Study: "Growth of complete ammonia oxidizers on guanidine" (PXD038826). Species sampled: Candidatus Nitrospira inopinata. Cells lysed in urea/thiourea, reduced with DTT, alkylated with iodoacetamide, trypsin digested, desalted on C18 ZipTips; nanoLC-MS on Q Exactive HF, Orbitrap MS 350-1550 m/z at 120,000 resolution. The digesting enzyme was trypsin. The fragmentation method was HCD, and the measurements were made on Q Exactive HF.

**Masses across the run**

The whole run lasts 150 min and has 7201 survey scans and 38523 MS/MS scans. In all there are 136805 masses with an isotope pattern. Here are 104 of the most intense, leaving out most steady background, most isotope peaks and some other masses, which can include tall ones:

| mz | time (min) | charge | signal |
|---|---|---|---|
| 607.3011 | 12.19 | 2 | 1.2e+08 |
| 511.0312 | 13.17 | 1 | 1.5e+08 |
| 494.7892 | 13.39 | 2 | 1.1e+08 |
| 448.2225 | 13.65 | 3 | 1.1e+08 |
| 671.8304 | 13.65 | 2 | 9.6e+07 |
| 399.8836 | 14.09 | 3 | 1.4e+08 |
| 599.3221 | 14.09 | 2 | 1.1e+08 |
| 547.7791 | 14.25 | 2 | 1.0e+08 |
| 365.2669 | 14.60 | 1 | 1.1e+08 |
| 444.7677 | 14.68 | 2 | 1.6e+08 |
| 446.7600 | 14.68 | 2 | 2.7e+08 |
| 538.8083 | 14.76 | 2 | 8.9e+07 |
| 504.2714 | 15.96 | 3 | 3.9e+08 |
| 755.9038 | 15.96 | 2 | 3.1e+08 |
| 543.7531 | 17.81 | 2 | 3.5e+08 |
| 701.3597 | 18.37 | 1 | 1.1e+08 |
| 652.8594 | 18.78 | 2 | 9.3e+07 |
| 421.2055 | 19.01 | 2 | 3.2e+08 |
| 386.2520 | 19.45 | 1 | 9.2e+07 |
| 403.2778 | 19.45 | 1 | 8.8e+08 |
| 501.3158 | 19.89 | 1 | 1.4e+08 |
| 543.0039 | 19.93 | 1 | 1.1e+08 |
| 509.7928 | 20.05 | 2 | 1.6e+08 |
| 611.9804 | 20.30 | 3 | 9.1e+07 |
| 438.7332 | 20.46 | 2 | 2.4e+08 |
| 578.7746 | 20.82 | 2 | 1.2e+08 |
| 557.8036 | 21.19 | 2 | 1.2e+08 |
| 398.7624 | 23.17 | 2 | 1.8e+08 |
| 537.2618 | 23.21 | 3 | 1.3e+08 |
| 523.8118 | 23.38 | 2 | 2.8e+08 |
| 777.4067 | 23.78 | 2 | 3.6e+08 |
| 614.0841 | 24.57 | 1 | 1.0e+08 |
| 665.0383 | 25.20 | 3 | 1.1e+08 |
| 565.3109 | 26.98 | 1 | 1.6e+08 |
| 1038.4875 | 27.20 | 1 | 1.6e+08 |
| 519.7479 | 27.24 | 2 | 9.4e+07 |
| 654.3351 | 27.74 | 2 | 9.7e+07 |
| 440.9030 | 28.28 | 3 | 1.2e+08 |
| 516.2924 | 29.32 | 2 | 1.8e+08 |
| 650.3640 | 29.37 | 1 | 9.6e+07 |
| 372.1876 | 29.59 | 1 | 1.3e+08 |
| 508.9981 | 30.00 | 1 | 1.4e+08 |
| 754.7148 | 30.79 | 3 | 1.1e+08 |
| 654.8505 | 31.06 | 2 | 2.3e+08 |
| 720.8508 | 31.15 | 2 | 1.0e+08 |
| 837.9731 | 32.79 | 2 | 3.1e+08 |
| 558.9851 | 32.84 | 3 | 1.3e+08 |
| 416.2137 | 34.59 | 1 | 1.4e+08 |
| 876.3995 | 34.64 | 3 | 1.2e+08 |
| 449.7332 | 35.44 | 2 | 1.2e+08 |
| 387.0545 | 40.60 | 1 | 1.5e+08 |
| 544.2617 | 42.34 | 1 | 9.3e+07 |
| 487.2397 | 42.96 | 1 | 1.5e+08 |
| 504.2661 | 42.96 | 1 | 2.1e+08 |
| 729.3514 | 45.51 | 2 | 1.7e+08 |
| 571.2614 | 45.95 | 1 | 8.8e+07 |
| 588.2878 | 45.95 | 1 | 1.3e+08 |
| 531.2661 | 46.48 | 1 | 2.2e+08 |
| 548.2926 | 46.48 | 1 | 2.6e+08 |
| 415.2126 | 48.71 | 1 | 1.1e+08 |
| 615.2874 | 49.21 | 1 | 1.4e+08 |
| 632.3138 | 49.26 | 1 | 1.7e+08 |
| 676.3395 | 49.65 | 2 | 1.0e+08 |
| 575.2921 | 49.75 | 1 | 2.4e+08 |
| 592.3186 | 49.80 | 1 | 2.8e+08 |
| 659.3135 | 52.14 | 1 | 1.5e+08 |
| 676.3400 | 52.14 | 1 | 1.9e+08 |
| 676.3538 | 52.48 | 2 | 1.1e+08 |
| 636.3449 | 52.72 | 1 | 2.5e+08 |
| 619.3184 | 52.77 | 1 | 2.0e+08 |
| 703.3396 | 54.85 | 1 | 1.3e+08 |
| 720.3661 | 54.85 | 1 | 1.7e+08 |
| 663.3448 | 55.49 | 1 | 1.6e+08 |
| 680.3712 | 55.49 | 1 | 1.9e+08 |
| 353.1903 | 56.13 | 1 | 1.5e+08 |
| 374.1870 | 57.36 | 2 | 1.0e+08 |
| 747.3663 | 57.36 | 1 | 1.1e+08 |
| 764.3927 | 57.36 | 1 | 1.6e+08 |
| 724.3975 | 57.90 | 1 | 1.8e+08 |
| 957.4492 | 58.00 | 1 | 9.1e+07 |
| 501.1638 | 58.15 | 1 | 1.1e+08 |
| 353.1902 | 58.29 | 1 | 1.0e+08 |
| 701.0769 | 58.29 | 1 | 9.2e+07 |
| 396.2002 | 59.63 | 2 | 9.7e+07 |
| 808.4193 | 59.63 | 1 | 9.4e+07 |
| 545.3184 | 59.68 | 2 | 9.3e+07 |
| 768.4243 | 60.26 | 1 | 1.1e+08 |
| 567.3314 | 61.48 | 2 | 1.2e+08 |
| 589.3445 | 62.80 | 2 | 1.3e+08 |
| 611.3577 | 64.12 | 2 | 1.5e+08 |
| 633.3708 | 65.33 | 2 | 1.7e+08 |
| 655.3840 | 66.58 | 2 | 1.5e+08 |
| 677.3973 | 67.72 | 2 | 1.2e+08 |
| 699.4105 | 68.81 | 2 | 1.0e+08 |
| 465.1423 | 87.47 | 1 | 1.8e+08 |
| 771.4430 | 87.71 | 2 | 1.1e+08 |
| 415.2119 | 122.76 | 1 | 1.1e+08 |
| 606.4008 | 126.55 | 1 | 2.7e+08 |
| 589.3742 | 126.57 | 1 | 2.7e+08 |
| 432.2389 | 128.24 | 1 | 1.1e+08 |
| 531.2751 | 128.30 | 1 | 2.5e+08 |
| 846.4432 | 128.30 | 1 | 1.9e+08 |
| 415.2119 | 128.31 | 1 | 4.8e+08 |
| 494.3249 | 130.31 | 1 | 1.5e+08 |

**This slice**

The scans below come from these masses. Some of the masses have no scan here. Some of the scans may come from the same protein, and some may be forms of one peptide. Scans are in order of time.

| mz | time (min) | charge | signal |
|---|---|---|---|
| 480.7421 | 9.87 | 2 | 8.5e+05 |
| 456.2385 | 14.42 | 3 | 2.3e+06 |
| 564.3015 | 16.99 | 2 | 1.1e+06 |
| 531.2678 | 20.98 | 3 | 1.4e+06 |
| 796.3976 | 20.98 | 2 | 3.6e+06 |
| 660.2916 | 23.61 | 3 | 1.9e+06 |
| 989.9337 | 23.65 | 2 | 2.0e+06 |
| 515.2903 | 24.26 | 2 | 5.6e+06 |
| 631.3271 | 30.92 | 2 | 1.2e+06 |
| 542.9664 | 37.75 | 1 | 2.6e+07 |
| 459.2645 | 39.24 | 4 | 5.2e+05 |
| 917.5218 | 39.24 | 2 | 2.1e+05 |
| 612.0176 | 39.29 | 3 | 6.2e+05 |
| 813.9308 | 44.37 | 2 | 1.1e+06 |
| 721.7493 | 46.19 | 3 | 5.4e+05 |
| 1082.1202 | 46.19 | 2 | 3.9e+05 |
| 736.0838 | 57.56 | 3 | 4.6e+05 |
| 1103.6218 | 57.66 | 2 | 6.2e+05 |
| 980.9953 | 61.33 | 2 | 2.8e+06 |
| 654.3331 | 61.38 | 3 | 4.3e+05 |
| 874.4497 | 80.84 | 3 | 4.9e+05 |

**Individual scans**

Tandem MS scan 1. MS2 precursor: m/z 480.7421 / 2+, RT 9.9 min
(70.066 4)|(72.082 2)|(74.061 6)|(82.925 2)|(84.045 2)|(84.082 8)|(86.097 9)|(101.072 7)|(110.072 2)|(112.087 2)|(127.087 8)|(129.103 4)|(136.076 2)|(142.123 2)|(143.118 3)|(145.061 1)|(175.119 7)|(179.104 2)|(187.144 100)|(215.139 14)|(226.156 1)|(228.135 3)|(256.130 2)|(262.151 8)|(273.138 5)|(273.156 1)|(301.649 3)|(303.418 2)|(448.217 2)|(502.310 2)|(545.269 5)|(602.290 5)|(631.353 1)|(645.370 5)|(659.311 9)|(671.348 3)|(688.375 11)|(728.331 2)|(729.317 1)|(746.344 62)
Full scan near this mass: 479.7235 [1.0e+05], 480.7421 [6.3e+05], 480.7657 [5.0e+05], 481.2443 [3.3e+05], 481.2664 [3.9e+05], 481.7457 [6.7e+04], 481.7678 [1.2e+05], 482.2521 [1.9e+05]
Identified fragments: 70.066 immonium P | 74.061 a1 | 84.045 immonium E-H2O | 86.097 immonium L/I | 112.087 immonium R-NH3 | 145.061 int. SG | 175.119 y1 | 187.144 a2 | 215.139 b2 | 262.151 y2 | 273.138 y5^2 | 301.649 y6^2 | 448.217 y4 | 545.269 y5 | 602.290 y6 | 659.311 y7 | 728.331 y8-H2O | 729.317 y8-NH3 | 746.344 y8
Best candidate: TISGGPGESR
Est. probability: 0.99

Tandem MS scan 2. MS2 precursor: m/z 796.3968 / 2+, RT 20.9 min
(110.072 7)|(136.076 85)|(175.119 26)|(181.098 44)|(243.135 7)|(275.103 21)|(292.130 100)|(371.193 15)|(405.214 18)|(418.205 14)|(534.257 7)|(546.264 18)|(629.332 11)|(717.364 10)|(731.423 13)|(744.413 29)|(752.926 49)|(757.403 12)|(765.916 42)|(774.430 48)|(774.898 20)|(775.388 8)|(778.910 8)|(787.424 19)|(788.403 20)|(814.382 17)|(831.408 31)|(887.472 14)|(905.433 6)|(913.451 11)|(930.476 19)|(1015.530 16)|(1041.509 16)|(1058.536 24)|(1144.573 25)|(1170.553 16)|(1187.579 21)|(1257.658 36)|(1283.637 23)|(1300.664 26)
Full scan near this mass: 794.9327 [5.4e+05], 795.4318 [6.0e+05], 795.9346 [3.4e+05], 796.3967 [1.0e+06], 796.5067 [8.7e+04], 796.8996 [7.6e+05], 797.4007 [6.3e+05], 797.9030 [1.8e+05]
Identified fragments: 136.076 immonium Y | 175.119 y1 | 243.135 int. LE | 275.103 b2-NH3 | 292.130 b2 | 371.193 int. QLE | 405.214 b3 | 418.205 y3 | 534.257 b4 | 546.264 y4 | 717.364 y5 | 814.382 y6-NH3 | 831.408 y6 | 913.451 y7-NH3 | 930.476 y7 | 1041.509 y8-NH3 | 1058.536 y8 | 1170.553 y9-NH3 | 1187.579 y9 | 1283.637 y10-NH3 | 1300.664 y10
Best candidate: YQLEQVNK[Carbamyl]QNER
Est. probability: 0.90

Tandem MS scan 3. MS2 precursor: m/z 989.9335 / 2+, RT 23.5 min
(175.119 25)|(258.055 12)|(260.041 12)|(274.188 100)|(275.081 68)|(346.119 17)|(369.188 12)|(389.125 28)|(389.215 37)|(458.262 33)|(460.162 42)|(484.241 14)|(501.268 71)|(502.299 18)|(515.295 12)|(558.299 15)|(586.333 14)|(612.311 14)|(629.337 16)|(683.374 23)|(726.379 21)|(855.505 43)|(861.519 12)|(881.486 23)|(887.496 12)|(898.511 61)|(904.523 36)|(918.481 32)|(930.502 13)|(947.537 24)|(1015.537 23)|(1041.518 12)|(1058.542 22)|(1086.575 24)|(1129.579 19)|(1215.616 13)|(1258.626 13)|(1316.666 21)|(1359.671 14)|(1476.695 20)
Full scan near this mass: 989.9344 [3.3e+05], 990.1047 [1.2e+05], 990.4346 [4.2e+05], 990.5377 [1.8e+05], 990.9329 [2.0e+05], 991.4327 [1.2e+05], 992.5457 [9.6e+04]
Identified fragments: 175.119 y1 | 258.055 b2-NH3 | 274.188 y2 | 275.081 b2 | 346.119 int. C[Carbamidomethyl]NA | 389.125 b3 | 389.215 y3 | 460.162 b4 | 502.299 y4 | 881.486 y7-NH3 | 898.511 y7 | 1041.518 y8-NH3 | 1058.542 y8 | 1129.579 y9 | 1258.626 y10 | 1359.671 y11
Best candidate: NC[Carbamidomethyl]NAC[Carbamidomethyl]TEAC[Carbamidomethyl]PQK[Carbamyl]IDVR
Est. probability: 0.85

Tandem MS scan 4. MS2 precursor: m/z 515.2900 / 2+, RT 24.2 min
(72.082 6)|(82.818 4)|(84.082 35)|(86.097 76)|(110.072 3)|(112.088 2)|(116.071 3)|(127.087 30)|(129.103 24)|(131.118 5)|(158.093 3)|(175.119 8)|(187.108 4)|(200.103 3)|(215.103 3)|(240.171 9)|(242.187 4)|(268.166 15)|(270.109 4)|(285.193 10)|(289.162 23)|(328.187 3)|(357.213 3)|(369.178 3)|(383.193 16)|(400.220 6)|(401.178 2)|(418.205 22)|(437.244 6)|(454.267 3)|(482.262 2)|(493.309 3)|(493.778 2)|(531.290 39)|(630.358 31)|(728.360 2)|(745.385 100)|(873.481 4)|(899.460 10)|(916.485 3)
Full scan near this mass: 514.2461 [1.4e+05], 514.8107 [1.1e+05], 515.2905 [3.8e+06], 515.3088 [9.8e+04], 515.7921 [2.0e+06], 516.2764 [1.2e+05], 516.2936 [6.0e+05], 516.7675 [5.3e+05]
Identified fragments: 72.082 immonium V | 86.097 immonium L/I | 112.088 immonium R-NH3 | 158.093 y1-NH3 | 175.119 y1 | 187.108 int. DV-CO | 215.103 int. DV | 268.166 b2-NH3 | 285.193 b2 | 289.162 y3 | 328.187 int. DVL | 383.193 b3-NH3 | 400.220 b3 | 401.178 y4-NH3 | 418.205 y4 | 482.262 b4-NH3 | 531.290 y5 | 630.358 y6 | 728.360 y7-NH3 | 745.385 y7 | 899.460 y8-NH3 | 916.485 y8
Best candidate: LK[Carbamyl]DVLEGGR
Est. probability: 0.60
Close rivals: [Carbamyl]-LKDVLEGGR (confidence 0.25)

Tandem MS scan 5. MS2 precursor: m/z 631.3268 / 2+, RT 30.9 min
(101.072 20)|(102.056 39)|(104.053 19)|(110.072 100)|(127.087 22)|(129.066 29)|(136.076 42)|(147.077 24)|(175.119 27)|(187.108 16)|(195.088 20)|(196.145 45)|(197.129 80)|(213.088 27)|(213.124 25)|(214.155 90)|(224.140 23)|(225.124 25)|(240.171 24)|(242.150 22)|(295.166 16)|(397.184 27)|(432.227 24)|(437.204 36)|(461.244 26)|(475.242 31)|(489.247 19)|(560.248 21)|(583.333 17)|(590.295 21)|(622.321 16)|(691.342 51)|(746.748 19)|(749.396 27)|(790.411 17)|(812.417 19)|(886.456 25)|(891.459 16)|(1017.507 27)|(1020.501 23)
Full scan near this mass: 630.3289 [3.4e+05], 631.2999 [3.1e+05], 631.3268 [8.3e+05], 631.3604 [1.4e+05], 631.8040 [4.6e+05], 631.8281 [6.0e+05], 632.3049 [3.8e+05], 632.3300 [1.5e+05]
Identified fragments: 101.072 a1 | 102.056 immonium E | 110.072 immonium H | 136.076 immonium Y | 195.088 int. GH | 214.155 a2 | 224.140 b2-H2O | 225.124 b2-NH3 | 242.150 b2 | 295.166 y2 | 397.184 int. TTGH | 432.227 y3 | 475.242 b9-H2O^2 | 489.247 y4 | 590.295 y5 | 622.321 prec-H2O^2 | 691.342 y6 | 790.411 y7 | 812.417 b8-H2O | 891.459 y8 | 1020.501 y9
Best candidate: QIETVTTGHYL
Est. probability: 0.99

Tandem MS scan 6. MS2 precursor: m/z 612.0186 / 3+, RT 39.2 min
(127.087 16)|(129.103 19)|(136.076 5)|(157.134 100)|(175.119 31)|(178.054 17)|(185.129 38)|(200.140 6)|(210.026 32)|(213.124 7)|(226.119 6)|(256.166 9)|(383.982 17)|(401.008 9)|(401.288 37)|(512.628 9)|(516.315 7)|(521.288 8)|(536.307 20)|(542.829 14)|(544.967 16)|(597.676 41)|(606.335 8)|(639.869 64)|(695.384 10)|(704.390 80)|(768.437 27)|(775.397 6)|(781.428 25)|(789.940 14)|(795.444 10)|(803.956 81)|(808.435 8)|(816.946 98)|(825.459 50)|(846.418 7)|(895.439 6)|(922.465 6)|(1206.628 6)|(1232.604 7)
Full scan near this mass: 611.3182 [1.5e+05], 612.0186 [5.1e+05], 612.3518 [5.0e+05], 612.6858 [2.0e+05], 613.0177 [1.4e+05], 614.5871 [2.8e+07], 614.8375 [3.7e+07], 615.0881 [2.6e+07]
Identified fragments: 157.134 a2 | 175.119 y1 | 185.129 b2 | 256.166 b3 | 401.288 y3 | 516.315 y4 | 542.829 y9^2 | 606.335 prec-NH3^3 | 639.869 y11^2 | 695.384 y12-H2O^2 | 704.390 y12^2 | 781.428 y13-NH3^2 | 789.940 y13^2 | 816.946 y14-NH3^2 | 825.459 y14^2
Best candidate: AIAK[Carbamyl]EGHGLRLEDLLR
Est. probability: 0.90

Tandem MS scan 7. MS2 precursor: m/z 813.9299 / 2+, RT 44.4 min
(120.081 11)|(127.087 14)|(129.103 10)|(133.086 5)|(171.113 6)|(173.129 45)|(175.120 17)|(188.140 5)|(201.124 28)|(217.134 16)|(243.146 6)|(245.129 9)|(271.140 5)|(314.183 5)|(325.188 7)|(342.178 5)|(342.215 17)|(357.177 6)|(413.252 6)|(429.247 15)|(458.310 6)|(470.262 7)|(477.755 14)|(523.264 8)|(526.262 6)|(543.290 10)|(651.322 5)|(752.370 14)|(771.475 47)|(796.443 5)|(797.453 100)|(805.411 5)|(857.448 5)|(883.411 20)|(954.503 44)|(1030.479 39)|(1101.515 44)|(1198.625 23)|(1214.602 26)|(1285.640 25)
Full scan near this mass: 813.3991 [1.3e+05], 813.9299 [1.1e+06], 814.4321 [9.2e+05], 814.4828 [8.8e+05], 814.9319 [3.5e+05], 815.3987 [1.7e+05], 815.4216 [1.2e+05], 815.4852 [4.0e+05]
Identified fragments: 120.081 immonium F | 129.103 y1-H2O | 173.129 a2 | 201.124 b2 | 314.183 y3-H2O | 342.178 int. QVN | 429.247 y4 | 477.755 y9^2 | 526.262 y5-NH3 | 543.290 y5 | 805.411 prec-NH3^2 | 857.448 b8 | 954.503 y9 | 1198.625 b11
Best candidate: SILDPFPSQVNPNAK
Est. probability: 0.90

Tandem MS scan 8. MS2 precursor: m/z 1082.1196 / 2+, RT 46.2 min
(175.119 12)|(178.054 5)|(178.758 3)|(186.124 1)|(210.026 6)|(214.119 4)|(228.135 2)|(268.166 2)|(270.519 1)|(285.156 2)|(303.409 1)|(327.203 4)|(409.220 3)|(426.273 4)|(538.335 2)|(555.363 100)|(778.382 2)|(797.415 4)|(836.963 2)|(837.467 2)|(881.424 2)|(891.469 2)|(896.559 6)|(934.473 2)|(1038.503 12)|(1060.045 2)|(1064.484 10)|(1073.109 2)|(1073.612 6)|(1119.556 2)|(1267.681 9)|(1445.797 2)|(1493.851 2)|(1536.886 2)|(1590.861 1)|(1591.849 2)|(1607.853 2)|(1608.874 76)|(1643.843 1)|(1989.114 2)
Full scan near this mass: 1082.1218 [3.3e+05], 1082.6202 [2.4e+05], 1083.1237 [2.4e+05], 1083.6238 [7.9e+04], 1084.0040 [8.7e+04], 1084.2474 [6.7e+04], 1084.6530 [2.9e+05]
Identified fragments: 175.119 y1 | 186.124 a2 | 214.119 b2 | 268.166 int. PAV | 327.203 b3 | 426.273 b4 | 538.335 y5-NH3 | 555.363 y5 | 896.559 y8 | 1073.109 prec-H2O^2 | 1073.612 prec-NH3^2 | 1267.681 b12 | 1493.851 b14 | 1590.861 b15-H2O | 1591.849 b15-NH3 | 1607.853 y15-NH3 | 1608.874 b15 | 1989.114 b19
Best candidate: NVIVIGASNRQDLIDPAVLR
Est. probability: 0.90

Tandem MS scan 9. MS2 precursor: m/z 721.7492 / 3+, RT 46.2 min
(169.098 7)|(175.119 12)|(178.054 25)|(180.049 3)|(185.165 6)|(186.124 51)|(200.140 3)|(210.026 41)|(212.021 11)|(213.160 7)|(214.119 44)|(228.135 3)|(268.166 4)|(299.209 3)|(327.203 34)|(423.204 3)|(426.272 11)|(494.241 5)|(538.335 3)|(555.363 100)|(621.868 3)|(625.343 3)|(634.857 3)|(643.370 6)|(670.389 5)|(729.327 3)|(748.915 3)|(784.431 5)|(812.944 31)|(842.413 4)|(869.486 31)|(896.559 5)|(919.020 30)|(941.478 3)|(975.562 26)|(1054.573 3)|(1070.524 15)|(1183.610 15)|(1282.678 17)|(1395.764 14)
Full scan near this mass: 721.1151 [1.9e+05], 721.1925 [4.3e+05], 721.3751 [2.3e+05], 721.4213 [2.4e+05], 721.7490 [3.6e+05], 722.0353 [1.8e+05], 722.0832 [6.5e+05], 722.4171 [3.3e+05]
The same neutral mass as scan 8, in a different charge state and at about the same time. The peaks in common include scan 8's b2, b3, b4, y1, y5 and y8.
Identified fragments: 169.098 int. PA | 175.119 y1 | 185.165 int. VI-CO | 186.124 a2 | 213.160 int. VI | 214.119 b2 | 268.166 int. PAV | 299.209 a3 | 327.203 b3 | 426.272 b4 | 538.335 y5-NH3 | 555.363 y5 | 625.343 b12-H2O^2 | 670.389 y6 | 748.915 y13^2 | 784.431 y14^2 | 812.944 y15^2 | 869.486 y16^2 | 896.559 y8 | 919.020 y17^2 | 975.562 y18^2
Best candidate: NVIVIGASNRQDLIDPAVLR
Est. probability: 0.99

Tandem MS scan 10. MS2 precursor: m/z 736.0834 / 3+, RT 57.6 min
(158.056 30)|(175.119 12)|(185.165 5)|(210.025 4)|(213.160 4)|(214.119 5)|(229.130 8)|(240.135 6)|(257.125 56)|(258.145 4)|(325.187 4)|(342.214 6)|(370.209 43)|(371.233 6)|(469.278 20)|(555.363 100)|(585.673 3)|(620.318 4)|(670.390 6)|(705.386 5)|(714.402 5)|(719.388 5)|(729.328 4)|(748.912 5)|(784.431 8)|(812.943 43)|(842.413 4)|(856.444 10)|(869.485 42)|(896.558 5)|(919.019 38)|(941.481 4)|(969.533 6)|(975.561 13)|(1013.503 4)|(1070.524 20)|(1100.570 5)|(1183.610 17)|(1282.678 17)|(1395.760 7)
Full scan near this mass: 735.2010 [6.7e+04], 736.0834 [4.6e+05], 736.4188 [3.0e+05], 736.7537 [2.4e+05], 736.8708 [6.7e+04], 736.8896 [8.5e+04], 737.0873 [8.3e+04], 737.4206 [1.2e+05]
Relative to scan 9, this peptide measures about 43.00 Da heavier. The peaks in common include scan 9's y6, y8, y13^2, y14^2, y15^2, y16^2, y17^2 and y18^2. Shifted by that mass: that scan's b2 to 257.125, b3 to 370.209, b4 to 469.278.
Identified fragments: 158.056 b1 | 175.119 y1 | 185.165 int. VI-CO | 213.160 int. VI | 229.130 a2 | 257.125 b2 | 342.214 a3 | 370.209 b3 | 469.278 b4 | 555.363 y5 | 670.390 y6 | 748.912 y13^2 | 784.431 y14^2 | 812.943 y15^2 | 869.485 y16^2 | 896.558 y8 | 919.019 y17^2 | 975.561 y18^2
Best candidate: [Carbamyl]-NVIVIGASNRQDLIDPAVLR
Est. probability: 0.90

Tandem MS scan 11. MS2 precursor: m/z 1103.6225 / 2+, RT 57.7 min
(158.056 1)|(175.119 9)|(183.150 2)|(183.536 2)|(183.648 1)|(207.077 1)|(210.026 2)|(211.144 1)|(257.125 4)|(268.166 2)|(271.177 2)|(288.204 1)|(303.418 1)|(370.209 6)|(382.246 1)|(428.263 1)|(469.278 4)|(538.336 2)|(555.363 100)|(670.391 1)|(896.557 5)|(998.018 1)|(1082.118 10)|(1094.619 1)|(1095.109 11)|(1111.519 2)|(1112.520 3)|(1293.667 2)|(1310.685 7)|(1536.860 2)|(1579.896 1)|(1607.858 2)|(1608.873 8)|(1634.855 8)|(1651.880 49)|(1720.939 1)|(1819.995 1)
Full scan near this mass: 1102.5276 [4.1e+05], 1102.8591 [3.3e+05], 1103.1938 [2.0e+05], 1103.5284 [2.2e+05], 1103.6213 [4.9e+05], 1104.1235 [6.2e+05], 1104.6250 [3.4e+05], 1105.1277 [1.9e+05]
Same neutral mass as scan 10, in a different charge state and at about the same time. Shared peaks include scan 10's b1, b2, b3, b4, y1, y5, y6 and y8.
Identified fragments: 158.056 b1 | 175.119 y1 | 257.125 b2 | 268.166 int. PAV | 271.177 y2-NH3 | 288.204 y2 | 370.209 b3 | 469.278 b4 | 538.336 y5-NH3 | 555.363 y5 | 670.391 y6 | 896.557 y8 | 1094.619 prec-H2O^2 | 1095.109 prec-NH3^2 | 1293.667 b12-NH3 | 1310.685 b12 | 1536.860 b14 | 1607.858 y15-NH3 | 1634.855 b15-NH3 | 1651.880 b15 | 1720.939 y16-NH3
Best candidate: [Carbamyl]-NVIVIGASNRQDLIDPAVLR
Est. probability: 0.85

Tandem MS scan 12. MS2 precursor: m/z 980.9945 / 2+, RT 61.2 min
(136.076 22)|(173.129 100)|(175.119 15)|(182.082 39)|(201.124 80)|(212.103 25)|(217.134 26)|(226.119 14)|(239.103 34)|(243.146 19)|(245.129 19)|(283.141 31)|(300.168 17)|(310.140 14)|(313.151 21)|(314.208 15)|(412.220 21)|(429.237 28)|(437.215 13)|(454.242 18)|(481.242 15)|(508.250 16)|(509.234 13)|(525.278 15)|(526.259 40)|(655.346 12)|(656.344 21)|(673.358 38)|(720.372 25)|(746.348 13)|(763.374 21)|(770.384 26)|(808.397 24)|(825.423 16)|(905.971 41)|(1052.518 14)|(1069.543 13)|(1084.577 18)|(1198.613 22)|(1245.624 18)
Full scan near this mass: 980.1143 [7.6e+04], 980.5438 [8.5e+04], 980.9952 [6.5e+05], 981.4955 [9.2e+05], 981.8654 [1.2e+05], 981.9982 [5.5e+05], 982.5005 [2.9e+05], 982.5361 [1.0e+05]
Against scan 7, this peptide measures about 334.13 Da heavier. The peaks in common include that scan's b2 and b11. Moved by the same mass: scan 7's y4 to 763.374 (y7 here).
Identified fragments: 136.076 immonium Y | 173.129 a2 | 182.082 y1 | 201.124 b2 | 212.103 int. NP | 217.134 int. PF-CO | 239.103 y2 | 243.146 int. AK[Carbamyl] | 245.129 int. PF | 283.141 int. PNA | 300.168 int. K[Carbamyl]AG | 310.140 y3 | 313.151 int. PSQ | 314.208 b3 | 412.220 int. PSQV | 429.237 b4 | 454.242 int. PNAK[Carbamyl] | 481.242 y4 | 525.278 int. PNAK[Carbamyl]A | 655.346 b6-H2O | 656.344 int. PFPSQV | 673.358 b6 | 746.348 y7-NH3 | 763.374 y7 | 1084.577 b10 | 1198.613 b11
Best candidate: SILDPFPSQVNPNAK[Carbamyl]AGY
Est. probability: 0.90

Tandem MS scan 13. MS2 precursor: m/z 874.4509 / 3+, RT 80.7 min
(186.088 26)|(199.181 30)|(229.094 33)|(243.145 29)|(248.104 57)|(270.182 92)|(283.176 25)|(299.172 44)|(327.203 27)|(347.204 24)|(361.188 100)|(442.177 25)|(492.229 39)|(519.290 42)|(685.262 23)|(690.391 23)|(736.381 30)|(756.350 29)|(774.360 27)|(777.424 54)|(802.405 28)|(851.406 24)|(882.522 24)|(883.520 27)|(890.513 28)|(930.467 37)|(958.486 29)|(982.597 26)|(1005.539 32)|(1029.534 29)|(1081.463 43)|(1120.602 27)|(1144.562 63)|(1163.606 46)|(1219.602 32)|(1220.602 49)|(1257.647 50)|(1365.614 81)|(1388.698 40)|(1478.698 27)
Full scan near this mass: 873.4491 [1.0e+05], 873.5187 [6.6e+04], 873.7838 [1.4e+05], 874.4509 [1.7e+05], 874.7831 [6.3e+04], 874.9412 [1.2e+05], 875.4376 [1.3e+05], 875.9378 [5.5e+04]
Identified fragments: no assignments
Best candidate: not identified

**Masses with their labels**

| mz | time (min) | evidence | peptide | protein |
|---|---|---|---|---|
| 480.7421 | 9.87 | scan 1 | TISGGPGESR | arc |
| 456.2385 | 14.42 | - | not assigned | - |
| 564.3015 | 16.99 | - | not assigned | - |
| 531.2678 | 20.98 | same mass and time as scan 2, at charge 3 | YQLEQVNK[Carbamyl]QNER | arc |
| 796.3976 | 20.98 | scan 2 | YQLEQVNK[Carbamyl]QNER | arc |
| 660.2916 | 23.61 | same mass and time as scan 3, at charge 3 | NC[Carbamidomethyl]NAC[Carbamidomethyl]TEAC[Carbamidomethyl]PQK[Carbamyl]IDVR | Ferredoxin (A0A0S4KPH9) |
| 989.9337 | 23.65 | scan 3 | NC[Carbamidomethyl]NAC[Carbamidomethyl]TEAC[Carbamidomethyl]PQK[Carbamyl]IDVR | Ferredoxin (A0A0S4KPH9) |
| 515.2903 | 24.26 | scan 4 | LK[Carbamyl]DVLEGGR (site uncertain) | arc |
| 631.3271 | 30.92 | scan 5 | QIETVTTGHYL | arc |
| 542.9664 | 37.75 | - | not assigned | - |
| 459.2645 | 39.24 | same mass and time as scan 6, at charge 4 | AIAK[Carbamyl]EGHGLRLEDLLR | arc |
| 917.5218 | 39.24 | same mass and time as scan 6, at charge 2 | AIAK[Carbamyl]EGHGLRLEDLLR | arc |
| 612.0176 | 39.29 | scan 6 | AIAK[Carbamyl]EGHGLRLEDLLR | arc |
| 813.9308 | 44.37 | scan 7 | SILDPFPSQVNPNAK | amoC3 |
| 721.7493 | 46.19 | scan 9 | NVIVIGASNRQDLIDPAVLR | arc |
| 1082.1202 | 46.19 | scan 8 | NVIVIGASNRQDLIDPAVLR | arc |
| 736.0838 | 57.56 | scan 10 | [Carbamyl]-NVIVIGASNRQDLIDPAVLR | arc |
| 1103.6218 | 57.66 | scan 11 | [Carbamyl]-NVIVIGASNRQDLIDPAVLR | arc |
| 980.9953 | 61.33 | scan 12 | SILDPFPSQVNPNAK[Carbamyl]AGY | amoC3 |
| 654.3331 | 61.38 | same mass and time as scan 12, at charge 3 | SILDPFPSQVNPNAK[Carbamyl]AGY | amoC3 |
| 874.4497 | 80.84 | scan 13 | not assigned | - |

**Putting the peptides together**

- Scans 1, 2, 4, 5, 6, 8, 9, 10 and 11: 6 peptides of Proteasome-associated ATPase (arc, A0A0S4KVR7, Candidatus Nitrospira). These scans cover residues 65-76, 168-176, 391-410, 517-532 and 569-589 of its 589 residues.
- Scans 7 and 12: 2 peptides of Ammonia monooxygenase, subunit C (amoC3, A0A0S4KQV9, Candidatus Nitrospira). These scans cover residues 252-269 of its 269 residues.